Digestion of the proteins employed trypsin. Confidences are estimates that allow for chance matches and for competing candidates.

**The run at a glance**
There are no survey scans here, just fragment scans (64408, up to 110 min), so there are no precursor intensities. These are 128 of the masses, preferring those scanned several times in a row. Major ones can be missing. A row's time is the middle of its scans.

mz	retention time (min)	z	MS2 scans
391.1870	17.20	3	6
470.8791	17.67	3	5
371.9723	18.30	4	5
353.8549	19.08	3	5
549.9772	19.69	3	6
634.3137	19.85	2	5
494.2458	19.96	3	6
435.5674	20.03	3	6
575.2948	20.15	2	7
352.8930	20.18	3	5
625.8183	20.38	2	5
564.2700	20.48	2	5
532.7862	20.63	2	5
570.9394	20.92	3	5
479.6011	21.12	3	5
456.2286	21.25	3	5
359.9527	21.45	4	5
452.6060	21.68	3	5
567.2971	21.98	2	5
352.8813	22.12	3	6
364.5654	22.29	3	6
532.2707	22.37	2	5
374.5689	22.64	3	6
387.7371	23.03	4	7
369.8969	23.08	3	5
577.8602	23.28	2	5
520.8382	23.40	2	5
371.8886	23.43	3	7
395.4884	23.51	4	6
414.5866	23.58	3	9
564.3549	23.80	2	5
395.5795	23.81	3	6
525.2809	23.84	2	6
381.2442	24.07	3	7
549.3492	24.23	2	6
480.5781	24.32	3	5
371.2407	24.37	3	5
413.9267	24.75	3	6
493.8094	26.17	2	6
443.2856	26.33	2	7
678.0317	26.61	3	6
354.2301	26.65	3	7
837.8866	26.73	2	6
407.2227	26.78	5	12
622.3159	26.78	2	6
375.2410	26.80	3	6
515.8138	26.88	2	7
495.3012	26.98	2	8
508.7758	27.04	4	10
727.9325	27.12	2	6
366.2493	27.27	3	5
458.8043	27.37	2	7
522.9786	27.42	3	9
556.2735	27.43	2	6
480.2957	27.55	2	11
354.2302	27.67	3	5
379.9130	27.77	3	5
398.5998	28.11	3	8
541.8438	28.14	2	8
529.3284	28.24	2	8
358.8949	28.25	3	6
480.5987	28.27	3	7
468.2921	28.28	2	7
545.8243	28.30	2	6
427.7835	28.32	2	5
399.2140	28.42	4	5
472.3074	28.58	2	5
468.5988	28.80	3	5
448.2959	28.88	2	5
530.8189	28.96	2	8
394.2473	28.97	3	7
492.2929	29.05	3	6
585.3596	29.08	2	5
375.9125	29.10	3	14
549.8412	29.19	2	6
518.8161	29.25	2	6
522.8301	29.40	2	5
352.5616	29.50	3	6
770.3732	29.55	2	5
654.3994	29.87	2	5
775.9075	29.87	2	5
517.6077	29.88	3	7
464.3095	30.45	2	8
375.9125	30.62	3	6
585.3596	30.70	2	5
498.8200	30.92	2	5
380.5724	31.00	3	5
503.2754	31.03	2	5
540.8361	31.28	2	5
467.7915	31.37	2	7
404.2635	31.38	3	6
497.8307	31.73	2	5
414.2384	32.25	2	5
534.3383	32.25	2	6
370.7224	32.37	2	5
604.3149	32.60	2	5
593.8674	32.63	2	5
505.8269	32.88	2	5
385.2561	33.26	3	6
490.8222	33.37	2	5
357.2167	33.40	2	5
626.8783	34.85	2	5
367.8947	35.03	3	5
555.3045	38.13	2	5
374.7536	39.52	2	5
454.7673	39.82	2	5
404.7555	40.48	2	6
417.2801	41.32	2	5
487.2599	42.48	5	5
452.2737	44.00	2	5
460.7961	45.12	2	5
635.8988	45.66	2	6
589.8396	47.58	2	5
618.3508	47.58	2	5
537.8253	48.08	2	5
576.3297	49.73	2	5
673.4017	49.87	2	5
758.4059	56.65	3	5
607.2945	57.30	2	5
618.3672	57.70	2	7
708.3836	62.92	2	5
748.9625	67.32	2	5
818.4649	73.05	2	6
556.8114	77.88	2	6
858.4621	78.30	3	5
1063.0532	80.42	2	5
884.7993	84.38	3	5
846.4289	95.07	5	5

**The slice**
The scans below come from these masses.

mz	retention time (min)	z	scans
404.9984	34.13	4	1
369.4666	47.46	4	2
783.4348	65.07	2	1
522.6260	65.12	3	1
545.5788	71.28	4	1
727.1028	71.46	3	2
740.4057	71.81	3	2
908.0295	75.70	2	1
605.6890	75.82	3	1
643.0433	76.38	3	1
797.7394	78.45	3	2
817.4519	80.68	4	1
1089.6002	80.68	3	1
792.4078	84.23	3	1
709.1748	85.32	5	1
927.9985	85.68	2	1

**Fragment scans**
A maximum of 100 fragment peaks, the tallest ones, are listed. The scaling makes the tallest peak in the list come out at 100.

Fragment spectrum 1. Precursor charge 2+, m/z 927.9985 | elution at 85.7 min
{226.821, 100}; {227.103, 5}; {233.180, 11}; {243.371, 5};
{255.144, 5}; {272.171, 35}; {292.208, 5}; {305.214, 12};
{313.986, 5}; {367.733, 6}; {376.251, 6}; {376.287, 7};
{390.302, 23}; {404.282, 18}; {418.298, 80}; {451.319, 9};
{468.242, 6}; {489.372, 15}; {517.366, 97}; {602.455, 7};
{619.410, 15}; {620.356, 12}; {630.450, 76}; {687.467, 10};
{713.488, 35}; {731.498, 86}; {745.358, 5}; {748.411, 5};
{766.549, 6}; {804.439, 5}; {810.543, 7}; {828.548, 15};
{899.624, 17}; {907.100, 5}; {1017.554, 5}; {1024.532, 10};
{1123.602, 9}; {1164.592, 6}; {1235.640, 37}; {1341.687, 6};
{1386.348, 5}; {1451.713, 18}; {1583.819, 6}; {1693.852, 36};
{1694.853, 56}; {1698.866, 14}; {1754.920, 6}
Top candidate: [TMTpro]-VTDAGFEVFALEPR
Probability: 0.99
Annotated peaks:
- 255.144: y2-NH3+
- 272.171: y2+
- 305.214: tag ion
- 376.287: a1+
- 404.282: b1+
- 620.356: b3+
- 748.411: b5+
- 1024.532: b7+
- 1123.602: b8+
- 1164.592: y10+
- 1235.640: y11+
- 1341.687: b10+
- 1451.713: y13+
- 1583.819: b12+

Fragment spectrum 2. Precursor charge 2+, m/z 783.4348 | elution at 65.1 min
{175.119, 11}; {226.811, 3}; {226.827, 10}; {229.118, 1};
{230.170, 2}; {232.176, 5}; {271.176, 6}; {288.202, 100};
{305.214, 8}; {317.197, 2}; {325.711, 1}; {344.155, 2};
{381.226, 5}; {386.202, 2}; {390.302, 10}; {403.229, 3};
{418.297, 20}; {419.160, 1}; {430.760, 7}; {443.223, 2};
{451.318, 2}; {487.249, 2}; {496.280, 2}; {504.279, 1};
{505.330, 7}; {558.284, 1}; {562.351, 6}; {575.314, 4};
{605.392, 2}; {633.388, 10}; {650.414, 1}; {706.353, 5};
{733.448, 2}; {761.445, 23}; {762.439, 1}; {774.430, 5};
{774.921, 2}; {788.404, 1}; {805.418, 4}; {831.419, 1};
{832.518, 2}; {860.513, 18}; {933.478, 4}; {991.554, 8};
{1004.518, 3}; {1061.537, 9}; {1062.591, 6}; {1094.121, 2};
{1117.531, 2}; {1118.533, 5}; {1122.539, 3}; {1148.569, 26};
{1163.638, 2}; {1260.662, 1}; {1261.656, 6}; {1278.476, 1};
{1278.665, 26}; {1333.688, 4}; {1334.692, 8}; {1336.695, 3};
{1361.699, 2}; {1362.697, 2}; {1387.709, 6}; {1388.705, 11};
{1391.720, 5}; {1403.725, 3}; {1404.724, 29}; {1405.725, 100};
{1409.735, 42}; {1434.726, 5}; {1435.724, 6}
Top candidate: [TMTpro]-LSGAQVMATDLR
Probability: 0.99
Annotated peaks:
- 175.119: y1+
- 229.118: internal-DL
- 271.176: y2-NH3+
- 288.202: y2+
- 305.214: tag ion
- 344.155: internal-SGAQ
- 386.202: y3-NH3+
- 390.302: a1+
- 403.229: y3+
- 418.297: b1+
- 419.160: internal-MATD
- 487.249: y4-NH3+
- 504.279: y4+
- 505.330: b2+
- 558.284: y5-NH3+
- 562.351: b3+
- 575.314: y5+
- 605.392: a4+
- 633.388: b4+
- 706.353: y6+
- 733.448: a5+
- 761.445: b5+
- 774.430: precursor-H2O++
- 774.921: precursor-NH3++
- 805.418: y7+
- 832.518: a6+
- 860.513: b6+
- 933.478: y8+
- 991.554: b7+
- 1004.518: y9+
- 1061.537: y10+
- 1062.591: b8+
- 1148.569: y11+
- 1163.638: b9+
- 1260.662: b10-H2O+
- 1278.665: b10+

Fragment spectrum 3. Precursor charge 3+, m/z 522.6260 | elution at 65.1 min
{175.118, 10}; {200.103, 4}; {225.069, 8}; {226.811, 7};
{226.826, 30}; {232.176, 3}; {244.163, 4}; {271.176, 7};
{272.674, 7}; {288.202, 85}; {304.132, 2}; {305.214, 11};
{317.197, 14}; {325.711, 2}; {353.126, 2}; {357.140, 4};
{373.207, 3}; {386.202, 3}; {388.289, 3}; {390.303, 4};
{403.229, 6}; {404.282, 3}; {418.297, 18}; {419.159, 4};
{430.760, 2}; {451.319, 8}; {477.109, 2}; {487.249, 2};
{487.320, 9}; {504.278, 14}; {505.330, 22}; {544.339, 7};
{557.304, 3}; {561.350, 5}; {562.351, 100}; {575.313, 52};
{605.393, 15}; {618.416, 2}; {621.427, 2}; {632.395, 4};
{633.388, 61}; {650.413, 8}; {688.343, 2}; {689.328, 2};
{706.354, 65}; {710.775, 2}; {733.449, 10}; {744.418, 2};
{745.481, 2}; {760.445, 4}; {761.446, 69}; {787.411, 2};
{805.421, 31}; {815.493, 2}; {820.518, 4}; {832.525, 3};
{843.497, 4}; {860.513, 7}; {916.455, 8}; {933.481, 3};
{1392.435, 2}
The same neutral mass as scan 2, at another charge and at about the same time. The peaks in common include scan 2's y1+, y2+, y3+, y4+, y5+, y6+, y7+ and y8+.
Top candidate: [TMTpro]-LSGAQVMATDLR
Probability: 0.99
Annotated peaks:
- 175.118: y1+
- 200.103: internal-AQ
- 271.176: y2-NH3+
- 288.202: y2+
- 304.132: internal-MAT
- 305.214: tag ion
- 386.202: y3-NH3+
- 390.303: a1+
- 403.229: y3+
- 418.297: b1+
- 419.159: internal-MATD
- 487.249: y4-NH3+
- 487.320: b2-H2O+
- 504.278: y4+
- 505.330: b2+
- 544.339: b3-H2O+
- 557.304: y5-H2O+
- 562.351: b3+
- 575.313: y5+
- 605.393: a4+
- 633.388: b4+
- 688.343: y6-H2O+
- 689.328: y6-NH3+
- 706.354: y6+
- 733.449: a5+
- 744.418: b5-NH3+
- 761.446: b5+
- 787.411: y7-H2O+
- 805.421: y7+
- 832.525: a6+
- 860.513: b6+
- 916.455: y8-NH3+
- 933.481: y8+

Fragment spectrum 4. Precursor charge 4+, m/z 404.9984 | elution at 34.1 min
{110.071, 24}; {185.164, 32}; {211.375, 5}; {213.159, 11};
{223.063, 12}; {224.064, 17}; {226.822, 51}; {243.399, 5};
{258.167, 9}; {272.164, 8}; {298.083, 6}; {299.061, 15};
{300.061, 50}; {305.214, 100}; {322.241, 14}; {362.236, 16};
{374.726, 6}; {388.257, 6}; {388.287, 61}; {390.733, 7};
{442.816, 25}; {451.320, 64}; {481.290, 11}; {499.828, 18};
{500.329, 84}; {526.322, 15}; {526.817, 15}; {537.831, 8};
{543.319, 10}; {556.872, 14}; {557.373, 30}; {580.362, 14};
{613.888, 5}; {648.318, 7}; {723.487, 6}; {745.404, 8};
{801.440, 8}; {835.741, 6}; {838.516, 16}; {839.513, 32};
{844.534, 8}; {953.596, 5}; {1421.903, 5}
Top candidate: [TMTpro]-THIEGPARK[TMTpro]
Probability: 0.70
Annotated peaks:
- 110.071: immonium H
- 226.822: y3+++
- 272.164: b2++
- 305.214: tag ion
- 388.257: y4++
- 451.320: y1+
- 481.290: y6++
- 537.831: y7++
- 543.319: b2+

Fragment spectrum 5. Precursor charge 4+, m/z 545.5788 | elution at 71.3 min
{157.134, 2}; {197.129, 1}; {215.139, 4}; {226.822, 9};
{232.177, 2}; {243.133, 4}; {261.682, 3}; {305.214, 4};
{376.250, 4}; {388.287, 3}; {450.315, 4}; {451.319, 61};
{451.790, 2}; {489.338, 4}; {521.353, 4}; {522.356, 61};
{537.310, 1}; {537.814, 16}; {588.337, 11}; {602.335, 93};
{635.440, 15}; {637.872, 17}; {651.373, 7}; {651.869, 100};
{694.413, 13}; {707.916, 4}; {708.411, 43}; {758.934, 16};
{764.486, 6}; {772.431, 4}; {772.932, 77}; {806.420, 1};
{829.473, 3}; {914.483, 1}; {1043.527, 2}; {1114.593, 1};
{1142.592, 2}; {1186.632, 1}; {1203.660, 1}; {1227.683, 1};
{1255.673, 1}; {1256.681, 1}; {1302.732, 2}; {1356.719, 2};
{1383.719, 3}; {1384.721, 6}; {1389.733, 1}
Top candidate: [TMTpro]-AIISGRGDEVIELAK[TMTpro]
Probability: 0.99
Annotated peaks:
- 215.139: internal-IE-CO
- 243.133: internal-IE
- 261.682: y2++
- 305.214: tag ion
- 376.250: b1+
- 451.319: y1+
- 451.790: b6++
- 489.338: b2+
- 522.356: y2+
- 537.814: b8++
- 602.335: b9++
- 635.440: y3+
- 651.869: b10++
- 708.411: b11++
- 764.486: y4+
- 772.932: b12++
- 829.473: b13++
- 1186.632: b9-NH3+
- 1203.660: b9+
- 1302.732: b10+

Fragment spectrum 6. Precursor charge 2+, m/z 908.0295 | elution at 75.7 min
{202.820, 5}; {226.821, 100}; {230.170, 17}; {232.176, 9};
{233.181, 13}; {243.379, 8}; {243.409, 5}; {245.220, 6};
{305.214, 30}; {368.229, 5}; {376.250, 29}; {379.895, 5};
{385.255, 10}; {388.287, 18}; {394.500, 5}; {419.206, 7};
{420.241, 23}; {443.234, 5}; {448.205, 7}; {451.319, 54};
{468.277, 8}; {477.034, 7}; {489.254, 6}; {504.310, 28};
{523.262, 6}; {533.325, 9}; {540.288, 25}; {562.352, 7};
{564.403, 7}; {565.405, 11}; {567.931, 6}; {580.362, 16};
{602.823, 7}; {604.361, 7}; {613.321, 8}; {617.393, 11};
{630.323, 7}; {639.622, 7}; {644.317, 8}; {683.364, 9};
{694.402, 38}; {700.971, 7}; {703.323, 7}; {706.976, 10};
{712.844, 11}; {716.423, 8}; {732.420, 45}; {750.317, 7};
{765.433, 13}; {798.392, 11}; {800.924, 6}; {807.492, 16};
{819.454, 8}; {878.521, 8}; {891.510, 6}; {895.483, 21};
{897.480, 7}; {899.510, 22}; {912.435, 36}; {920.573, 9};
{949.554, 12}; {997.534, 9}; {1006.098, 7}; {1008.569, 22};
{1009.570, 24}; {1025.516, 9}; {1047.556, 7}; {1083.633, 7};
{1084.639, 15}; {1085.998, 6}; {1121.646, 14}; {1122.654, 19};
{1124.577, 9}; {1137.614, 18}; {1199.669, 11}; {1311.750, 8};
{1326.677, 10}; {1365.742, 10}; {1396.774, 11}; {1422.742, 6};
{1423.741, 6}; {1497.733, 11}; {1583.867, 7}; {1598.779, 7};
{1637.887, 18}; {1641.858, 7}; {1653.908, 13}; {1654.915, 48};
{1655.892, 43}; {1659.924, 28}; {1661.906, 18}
Top candidate: [TMTpro]-AQLDYLINEK[TMTpro]
Probability: 0.99
Annotated peaks:
- 305.214: tag ion
- 376.250: b1+
- 451.319: y1+
- 504.310: b2+
- 562.352: y2-H2O+
- 580.362: y2+
- 617.393: b3+
- 694.402: y3+
- 732.420: b4+
- 807.492: y4+
- 895.483: b5+
- 899.510: precursor-NH3++
- 920.573: y5+
- 1008.569: b6+
- 1009.570: b6+ isotope
- 1083.633: y6+
- 1121.646: b7+
- 1122.654: b7+ isotope
- 1311.750: y8+

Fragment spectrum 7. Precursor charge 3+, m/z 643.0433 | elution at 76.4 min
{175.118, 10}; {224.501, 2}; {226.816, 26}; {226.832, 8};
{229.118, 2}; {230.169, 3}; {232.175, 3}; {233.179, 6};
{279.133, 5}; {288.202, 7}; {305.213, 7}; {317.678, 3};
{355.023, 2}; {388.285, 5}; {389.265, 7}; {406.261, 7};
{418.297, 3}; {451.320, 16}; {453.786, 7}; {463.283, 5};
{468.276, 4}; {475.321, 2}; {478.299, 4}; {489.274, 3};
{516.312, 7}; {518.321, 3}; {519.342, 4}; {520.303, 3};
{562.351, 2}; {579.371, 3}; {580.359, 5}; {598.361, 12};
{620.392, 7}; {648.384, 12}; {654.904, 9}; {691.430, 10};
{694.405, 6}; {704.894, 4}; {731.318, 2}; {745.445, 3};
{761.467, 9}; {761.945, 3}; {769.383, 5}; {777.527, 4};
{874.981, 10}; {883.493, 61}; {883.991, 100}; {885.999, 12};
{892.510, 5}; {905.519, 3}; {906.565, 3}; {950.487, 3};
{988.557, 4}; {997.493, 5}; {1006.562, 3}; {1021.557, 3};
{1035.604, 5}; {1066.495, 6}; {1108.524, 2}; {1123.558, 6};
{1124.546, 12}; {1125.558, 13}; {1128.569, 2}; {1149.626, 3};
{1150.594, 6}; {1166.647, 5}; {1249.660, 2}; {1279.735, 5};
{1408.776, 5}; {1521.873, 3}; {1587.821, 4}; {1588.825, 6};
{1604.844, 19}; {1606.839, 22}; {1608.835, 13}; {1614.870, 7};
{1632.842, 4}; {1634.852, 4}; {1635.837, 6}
Top candidate: [TMTpro]-TLELMEEVAK[TMTpro]R
Probability: 0.99
Annotated peaks:
- 175.118: y1+
- 305.213: tag ion
- 389.265: y4++
- 406.261: b1+
- 453.786: y5++
- 519.342: b2+
- 620.392: a3+
- 648.384: b3+
- 704.894: y9++
- 761.467: b4+
- 777.527: y4+
- 892.510: b5+
- 906.565: y5+
- 1021.557: b6+
- 1035.604: y6+
- 1149.626: y7-NH3+
- 1150.594: b7+
- 1166.647: y7+
- 1249.660: b8+
- 1279.735: y8+
- 1408.776: y9+
- 1521.873: y10+

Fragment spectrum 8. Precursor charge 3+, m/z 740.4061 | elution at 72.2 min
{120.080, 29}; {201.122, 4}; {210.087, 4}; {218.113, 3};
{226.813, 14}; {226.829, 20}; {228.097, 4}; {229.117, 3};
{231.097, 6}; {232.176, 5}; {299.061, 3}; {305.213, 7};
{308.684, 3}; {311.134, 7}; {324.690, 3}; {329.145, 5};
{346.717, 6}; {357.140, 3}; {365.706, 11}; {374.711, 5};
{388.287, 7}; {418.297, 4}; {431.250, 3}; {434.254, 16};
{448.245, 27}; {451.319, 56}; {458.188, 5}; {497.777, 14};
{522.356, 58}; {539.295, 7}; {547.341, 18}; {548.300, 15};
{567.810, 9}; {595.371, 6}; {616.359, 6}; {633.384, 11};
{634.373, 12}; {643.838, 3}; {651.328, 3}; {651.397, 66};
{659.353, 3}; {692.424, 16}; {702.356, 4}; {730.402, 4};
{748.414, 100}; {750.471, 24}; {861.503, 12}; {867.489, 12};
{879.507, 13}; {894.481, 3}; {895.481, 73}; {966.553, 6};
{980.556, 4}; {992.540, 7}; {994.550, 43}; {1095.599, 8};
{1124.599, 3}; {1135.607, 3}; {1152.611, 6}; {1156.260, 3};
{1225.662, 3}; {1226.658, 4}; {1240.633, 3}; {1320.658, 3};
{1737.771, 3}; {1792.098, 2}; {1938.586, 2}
Top candidate: [TMTpro]-ELSNFVTGSTEVEAK[TMTpro]
Probability: 0.99
Annotated peaks:
- 120.080: immonium F
- 201.122: internal-LS
- 229.117: internal-EV
- 231.097: internal-TE
- 305.213: tag ion
- 431.250: y5-H2O++
- 434.254: b1+
- 451.319: y1+
- 522.356: y2+
- 547.341: b2+
- 616.359: b3-H2O+
- 633.384: y3-H2O+
- 634.373: b3+
- 651.397: y3+
- 730.402: b4-H2O+
- 748.414: b4+
- 750.471: y4+
- 861.503: y5-H2O+
- 867.489: a5+
- 879.507: y5+
- 895.481: b5+
- 966.553: a6+
- 980.556: y6+
- 994.550: b6+
- 1095.599: b7+
- 1124.599: y8+
- 1152.611: b8+
- 1225.662: y9+
- 1226.658: y9+ isotope

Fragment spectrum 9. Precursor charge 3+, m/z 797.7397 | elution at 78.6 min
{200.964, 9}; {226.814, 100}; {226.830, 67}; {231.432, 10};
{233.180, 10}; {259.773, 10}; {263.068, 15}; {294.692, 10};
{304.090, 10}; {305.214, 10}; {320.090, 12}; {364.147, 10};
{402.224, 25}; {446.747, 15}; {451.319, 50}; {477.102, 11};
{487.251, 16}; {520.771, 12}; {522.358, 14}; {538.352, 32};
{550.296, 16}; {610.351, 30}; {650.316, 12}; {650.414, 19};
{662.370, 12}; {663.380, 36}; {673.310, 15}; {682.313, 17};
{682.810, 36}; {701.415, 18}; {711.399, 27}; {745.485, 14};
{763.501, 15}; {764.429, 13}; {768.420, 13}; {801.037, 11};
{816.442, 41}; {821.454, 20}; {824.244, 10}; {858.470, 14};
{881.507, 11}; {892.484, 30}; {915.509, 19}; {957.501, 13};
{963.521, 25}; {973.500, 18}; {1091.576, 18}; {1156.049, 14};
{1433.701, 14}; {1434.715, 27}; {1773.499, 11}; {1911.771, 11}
Top candidate: [TMTpro]-FSATFDDQM[Oxidation]LVDYSK[TMTpro]
Probability: 0.99
Annotated peaks:
- 305.214: tag ion
- 364.147: internal-TFD
- 451.319: y1+
- 538.352: y2+
- 610.351: b3+
- 701.415: y3+
- 711.399: b4+
- 816.442: y4+
- 858.470: b5+
- 915.509: y5+
- 973.500: b6+

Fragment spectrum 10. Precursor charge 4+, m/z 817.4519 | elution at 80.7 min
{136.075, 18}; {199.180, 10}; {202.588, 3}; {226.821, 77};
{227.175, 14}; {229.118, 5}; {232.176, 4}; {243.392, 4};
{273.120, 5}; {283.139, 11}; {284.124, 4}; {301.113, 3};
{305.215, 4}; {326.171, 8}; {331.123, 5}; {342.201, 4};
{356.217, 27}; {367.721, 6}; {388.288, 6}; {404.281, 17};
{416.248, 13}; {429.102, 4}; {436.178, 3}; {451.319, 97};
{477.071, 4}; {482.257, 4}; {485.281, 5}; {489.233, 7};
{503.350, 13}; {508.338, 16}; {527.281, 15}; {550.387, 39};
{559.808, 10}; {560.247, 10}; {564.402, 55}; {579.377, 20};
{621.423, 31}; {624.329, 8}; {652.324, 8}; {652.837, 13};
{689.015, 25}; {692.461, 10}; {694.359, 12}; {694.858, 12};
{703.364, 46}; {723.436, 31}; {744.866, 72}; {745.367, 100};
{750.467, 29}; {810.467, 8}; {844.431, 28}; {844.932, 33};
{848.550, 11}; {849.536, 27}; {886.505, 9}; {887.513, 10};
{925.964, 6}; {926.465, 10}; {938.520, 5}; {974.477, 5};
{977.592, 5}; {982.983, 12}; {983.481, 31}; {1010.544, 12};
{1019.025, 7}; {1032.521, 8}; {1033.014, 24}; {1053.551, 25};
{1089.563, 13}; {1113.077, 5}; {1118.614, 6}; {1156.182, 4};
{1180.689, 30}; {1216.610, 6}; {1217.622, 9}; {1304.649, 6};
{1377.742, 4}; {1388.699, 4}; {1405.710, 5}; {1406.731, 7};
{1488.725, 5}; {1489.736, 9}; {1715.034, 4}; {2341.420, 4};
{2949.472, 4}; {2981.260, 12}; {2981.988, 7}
Top candidate: [TMTpro]-RGSVAIDDEGTPGQYNVLIENGILK[TMTpro]
Probability: 0.98
Annotated peaks:
- 136.075: immonium Y
- 283.139: internal-PGQ
- 301.113: internal-ENG
- 305.215: tag ion
- 356.217: internal-LIE
- 451.319: y1+
- 559.808: b8++
- 560.247: internal-PGQYN
- 564.402: y2+
- 624.329: b9++
- 652.837: b10++
- 694.359: b11-H2O++
- 694.858: b11-H2O++ isotope
- 703.364: b11++
- 844.431: b14++
- 844.932: b14++ isotope
- 848.550: y5+
- 925.964: b15++
- 926.465: b15++ isotope
- 974.477: b16-NH3++
- 977.592: y6+
- 982.983: b16++
- 1032.521: b17++
- 1118.614: b8+
- 1388.699: b11-NH3+
- 1405.710: b11+

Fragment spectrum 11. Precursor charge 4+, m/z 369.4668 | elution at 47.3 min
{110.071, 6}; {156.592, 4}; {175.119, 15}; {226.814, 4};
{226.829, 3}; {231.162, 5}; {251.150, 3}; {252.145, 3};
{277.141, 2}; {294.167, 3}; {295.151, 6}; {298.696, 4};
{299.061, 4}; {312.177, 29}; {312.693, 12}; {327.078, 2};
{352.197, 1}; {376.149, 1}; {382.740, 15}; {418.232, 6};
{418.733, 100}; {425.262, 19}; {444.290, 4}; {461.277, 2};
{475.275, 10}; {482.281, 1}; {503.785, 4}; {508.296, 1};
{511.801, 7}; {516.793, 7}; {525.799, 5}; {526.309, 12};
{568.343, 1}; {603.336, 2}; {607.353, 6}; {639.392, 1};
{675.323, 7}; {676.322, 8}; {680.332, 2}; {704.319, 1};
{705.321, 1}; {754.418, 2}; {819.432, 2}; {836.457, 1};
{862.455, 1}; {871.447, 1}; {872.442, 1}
Top candidate: [TMTpro]-RYPDLTLHR
Probability: 0.99
Annotated peaks:
- 110.071: immonium H
- 156.592: y2++
- 175.119: y1+
- 231.162: b1++
- 251.150: internal-LH
- 252.145: y6+++
- 294.167: y2-H2O+
- 295.151: y2-NH3+
- 312.177: y2+
- 312.693: b2++
- 352.197: internal-TLH
- 376.149: internal-YPD
- 418.733: b4++
- 425.262: y3+
- 475.275: b5++
- 508.296: y4-H2O+
- 516.793: b6-H2O++
- 525.799: b6++
- 526.309: y4+
- 607.353: b2-NH3+
- 639.392: y5+
- 754.418: y6+
- 819.432: b4-NH3+
- 836.457: b4+

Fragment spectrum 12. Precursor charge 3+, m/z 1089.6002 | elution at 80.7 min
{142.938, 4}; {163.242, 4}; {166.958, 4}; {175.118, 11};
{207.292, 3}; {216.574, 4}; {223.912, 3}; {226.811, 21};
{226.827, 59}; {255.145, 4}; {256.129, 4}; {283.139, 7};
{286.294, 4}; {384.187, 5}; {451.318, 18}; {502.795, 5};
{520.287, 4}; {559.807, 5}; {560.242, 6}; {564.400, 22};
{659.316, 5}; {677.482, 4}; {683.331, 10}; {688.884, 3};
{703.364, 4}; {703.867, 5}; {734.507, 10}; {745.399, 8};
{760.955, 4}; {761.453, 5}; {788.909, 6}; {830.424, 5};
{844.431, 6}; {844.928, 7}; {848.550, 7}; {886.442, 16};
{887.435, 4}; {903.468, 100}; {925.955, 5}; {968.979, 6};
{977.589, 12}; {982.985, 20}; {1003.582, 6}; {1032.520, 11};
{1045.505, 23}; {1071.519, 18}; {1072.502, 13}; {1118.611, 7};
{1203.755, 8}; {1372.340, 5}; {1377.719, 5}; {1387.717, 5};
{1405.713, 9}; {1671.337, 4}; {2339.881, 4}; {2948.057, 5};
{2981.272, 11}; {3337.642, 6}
Same neutral mass as scan 10, in a different charge state and at about the same time. The peaks in common include scan 10's b14++, b15++, b16++, b17++, y1+, y2+, y5+ and y6+.
Top candidate: [TMTpro]-RGSVAIDDEGTPGQYNVLIENGILK[TMTpro]
Probability: 0.99
Annotated peaks:
- 256.129: internal-GTP
- 283.139: internal-PGQ
- 384.187: internal-TPGQ
- 451.318: y1+
- 559.807: b8++
- 560.242: internal-PGQYN
- 564.400: y2+
- 659.316: internal-PGQYNV
- 677.482: y3+
- 703.364: b11++
- 703.867: b11++ isotope
- 734.507: y4+
- 844.431: b14++
- 844.928: b14++ isotope
- 848.550: y5+
- 925.955: b15++
- 977.589: y6+
- 982.985: b16++
- 1003.582: b7+
- 1032.520: b17++
- 1118.611: b8+
- 1203.755: y8+
- 1377.719: a11+
- 1387.717: b11-H2O+
- 1405.713: b11+

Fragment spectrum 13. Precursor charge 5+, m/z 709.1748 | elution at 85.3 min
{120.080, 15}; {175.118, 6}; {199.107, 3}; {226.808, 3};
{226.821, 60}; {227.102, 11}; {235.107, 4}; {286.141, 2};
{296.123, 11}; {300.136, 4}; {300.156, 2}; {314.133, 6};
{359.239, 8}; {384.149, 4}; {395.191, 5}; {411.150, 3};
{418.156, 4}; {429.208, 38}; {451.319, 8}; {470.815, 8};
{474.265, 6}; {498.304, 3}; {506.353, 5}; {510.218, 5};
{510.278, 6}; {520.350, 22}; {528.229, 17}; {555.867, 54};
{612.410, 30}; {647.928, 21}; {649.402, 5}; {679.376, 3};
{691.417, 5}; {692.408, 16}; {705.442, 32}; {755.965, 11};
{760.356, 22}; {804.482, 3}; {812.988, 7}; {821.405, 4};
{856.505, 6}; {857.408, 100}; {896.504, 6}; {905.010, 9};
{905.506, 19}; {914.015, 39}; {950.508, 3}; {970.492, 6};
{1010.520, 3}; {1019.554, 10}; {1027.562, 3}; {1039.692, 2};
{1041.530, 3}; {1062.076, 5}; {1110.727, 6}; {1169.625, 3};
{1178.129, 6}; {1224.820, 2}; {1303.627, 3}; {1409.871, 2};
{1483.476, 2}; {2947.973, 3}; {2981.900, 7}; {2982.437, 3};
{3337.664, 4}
Top candidate: [TMTpro]-RLGIPVVAIADTNSDPESVDFAIPGNDDAIR
Probability: 0.99
Annotated peaks:
- 120.080: immonium F
- 175.118: y1+
- 199.107: internal-PE-CO
- 227.102: internal-PE
- 286.141: y5-H2O++
- 296.123: internal-PES-H2O
- 300.156: internal-IAD
- 314.133: internal-PES
- 359.239: y3+
- 384.149: internal-PGND
- 418.156: internal-DTNS
- 429.208: y8++
- 470.815: b6++
- 474.265: y4+
- 520.350: b7++
- 528.229: internal-PESVD
- 555.867: b8++
- 612.410: b9++
- 647.928: b10++
- 705.442: b11++
- 755.965: b12++
- 760.356: y7+
- 812.988: b13++
- 856.505: b14++
- 857.408: y8+
- 905.010: b15-H2O++
- 905.506: b15-NH3++
- 914.015: b15++
- 970.492: y9+
- 1039.692: b7+
- 1041.530: y10+
- 1110.727: b8+
- 1303.627: y12+
- 1409.871: b11+

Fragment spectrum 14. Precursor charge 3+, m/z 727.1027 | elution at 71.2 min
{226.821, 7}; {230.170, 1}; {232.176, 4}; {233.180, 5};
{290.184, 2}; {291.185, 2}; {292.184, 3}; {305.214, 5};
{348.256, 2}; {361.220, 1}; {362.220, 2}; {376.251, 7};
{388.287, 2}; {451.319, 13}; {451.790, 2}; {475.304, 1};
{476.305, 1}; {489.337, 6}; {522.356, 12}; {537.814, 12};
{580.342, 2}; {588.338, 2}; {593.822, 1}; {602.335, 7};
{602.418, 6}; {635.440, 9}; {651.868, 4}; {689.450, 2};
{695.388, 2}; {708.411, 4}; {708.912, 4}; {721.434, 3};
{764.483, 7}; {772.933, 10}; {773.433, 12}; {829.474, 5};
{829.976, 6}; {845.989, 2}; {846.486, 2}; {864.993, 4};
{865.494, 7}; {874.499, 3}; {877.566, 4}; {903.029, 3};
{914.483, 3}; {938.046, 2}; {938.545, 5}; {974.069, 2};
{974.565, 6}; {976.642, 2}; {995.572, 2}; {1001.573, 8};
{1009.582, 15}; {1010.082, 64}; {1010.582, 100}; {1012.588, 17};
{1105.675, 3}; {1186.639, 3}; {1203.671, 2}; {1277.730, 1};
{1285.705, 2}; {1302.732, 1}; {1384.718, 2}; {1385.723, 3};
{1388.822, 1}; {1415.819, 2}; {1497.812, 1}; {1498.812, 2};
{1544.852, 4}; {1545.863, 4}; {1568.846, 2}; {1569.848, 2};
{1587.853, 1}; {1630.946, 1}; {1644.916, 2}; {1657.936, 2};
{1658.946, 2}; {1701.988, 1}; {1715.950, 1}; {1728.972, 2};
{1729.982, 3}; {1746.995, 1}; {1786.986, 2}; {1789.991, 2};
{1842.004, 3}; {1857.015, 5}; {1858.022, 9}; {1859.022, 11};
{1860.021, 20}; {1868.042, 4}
The same neutral mass as scan 5, at another charge and at about the same time. Shared peaks include scan 5's b10++, b11++, b12++, b13++, y1+, y2+, y3+ and y4+.
Top candidate: [TMTpro]-AIISGRGDEVIELAK[TMTpro]
Probability: 0.99
Annotated peaks:
- 305.214: tag ion
- 348.256: a1+
- 376.251: b1+
- 451.319: y1+
- 451.790: b6++
- 489.337: b2+
- 522.356: y2+
- 537.814: b8++
- 593.822: b9-NH3++
- 602.335: b9++
- 602.418: b3+
- 635.440: y3+
- 651.868: b10++
- 689.450: b4+
- 708.411: b11++
- 708.912: b11++ isotope
- 764.483: y4+
- 772.933: b12++
- 773.433: b12++ isotope
- 829.474: b13++
- 829.976: b13++ isotope
- 845.989: y13++
- 846.486: y13++ isotope
- 864.993: b14++
- 865.494: b14++ isotope
- 877.566: y5+
- 976.642: y6+
- 1105.675: y7+
- 1186.639: b9-NH3+
- 1203.671: b9+
- 1277.730: y9+
- 1285.705: b10-NH3+
- 1302.732: b10+
- 1415.819: b11+
- 1544.852: b12+
- 1545.863: b12+ isotope
- 1657.936: b13+
- 1658.946: b13+ isotope
- 1728.972: b14+
- 1729.982: b14+ isotope

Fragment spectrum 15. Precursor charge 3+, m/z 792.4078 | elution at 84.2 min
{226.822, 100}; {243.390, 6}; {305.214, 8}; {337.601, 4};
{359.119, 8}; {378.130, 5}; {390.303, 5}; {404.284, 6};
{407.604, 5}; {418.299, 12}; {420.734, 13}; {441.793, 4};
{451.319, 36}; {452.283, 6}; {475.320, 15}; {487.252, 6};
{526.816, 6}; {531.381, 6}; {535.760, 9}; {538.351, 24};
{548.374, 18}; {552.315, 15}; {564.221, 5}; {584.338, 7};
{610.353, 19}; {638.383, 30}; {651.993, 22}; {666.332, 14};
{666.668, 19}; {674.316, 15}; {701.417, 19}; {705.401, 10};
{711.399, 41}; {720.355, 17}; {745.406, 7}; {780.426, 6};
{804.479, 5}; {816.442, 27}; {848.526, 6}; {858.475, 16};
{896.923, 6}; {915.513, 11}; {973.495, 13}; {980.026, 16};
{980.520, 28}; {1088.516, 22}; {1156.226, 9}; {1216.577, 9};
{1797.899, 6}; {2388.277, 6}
Relative to scan 9, this peptide measures about 16.00 Da lighter. Shared peaks include that scan's b4+, b5+, b6+, y1+, y2+, y3+, y4+ and y5+.
Top candidate: [TMTpro]-FSATFDDQMLVDYSK[TMTpro]
Probability: 0.99
Annotated peaks:
- 305.214: tag ion
- 359.119: internal-DDQ
- 378.130: internal-FDD
- 451.319: y1+
- 452.283: b1+
- 538.351: y2+
- 610.353: b3+
- 701.417: y3+
- 711.399: b4+
- 816.442: y4+
- 858.475: b5+
- 915.513: y5+
- 973.495: b6+
- 1088.516: b7+
- 1216.577: b8+

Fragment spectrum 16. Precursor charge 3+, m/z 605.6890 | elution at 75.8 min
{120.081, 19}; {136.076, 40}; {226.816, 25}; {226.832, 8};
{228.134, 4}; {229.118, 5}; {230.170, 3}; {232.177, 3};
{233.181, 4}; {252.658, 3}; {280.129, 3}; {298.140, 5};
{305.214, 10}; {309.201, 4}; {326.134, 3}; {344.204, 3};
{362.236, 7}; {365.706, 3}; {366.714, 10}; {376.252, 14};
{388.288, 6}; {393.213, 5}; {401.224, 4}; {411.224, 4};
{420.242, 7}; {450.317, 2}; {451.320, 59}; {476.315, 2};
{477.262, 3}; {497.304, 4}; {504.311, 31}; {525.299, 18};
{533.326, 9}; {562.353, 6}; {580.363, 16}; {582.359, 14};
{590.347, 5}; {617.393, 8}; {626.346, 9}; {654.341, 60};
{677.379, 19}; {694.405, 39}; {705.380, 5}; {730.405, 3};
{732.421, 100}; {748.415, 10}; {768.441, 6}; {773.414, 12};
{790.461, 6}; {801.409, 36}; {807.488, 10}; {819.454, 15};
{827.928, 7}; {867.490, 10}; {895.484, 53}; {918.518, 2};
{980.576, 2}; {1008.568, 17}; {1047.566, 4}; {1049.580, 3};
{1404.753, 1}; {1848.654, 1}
Same neutral mass as scan 6, at another charge and at about the same time. The peaks in common include that scan's b3+, b4+, b5+, b6+, y1+, y2+, y3+ and y4+.
Top candidate: [TMTpro]-AQLDYLINEK[TMTpro]
Probability: 0.99
Annotated peaks:
- 136.076: immonium Y
- 228.134: internal-IN
- 229.118: internal-LD
- 305.214: tag ion
- 376.252: b1+
- 451.320: y1+
- 476.315: a2+
- 504.311: b2+
- 562.353: y2-H2O+
- 580.363: y2+
- 617.393: b3+
- 677.379: y3-NH3+
- 694.405: y3+
- 732.421: b4+
- 790.461: y4-NH3+
- 807.488: y4+
- 867.490: a5+
- 895.484: b5+
- 980.576: a6+
- 1008.568: b6+

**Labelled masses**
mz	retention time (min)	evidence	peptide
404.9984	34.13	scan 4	[TMTpro]-THIEGPARK[TMTpro] (uncertain)
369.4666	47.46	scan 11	[TMTpro]-RYPDLTLHR
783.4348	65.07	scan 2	[TMTpro]-LSGAQVMATDLR
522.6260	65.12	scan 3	[TMTpro]-LSGAQVMATDLR
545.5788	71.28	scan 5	[TMTpro]-AIISGRGDEVIELAK[TMTpro]
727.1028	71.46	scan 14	[TMTpro]-AIISGRGDEVIELAK[TMTpro]
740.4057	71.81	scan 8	[TMTpro]-ELSNFVTGSTEVEAK[TMTpro]
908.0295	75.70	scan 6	[TMTpro]-AQLDYLINEK[TMTpro]
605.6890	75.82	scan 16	[TMTpro]-AQLDYLINEK[TMTpro]
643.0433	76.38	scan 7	[TMTpro]-TLELMEEVAK[TMTpro]R
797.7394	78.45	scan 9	[TMTpro]-FSATFDDQM[Oxidation]LVDYSK[TMTpro]
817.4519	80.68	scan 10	[TMTpro]-RGSVAIDDEGTPGQYNVLIENGILK[TMTpro]
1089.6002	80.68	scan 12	[TMTpro]-RGSVAIDDEGTPGQYNVLIENGILK[TMTpro]
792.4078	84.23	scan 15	[TMTpro]-FSATFDDQMLVDYSK[TMTpro]
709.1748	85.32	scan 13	[TMTpro]-RLGIPVVAIADTNSDPESVDFAIPGNDDAIR
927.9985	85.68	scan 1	[TMTpro]-VTDAGFEVFALEPR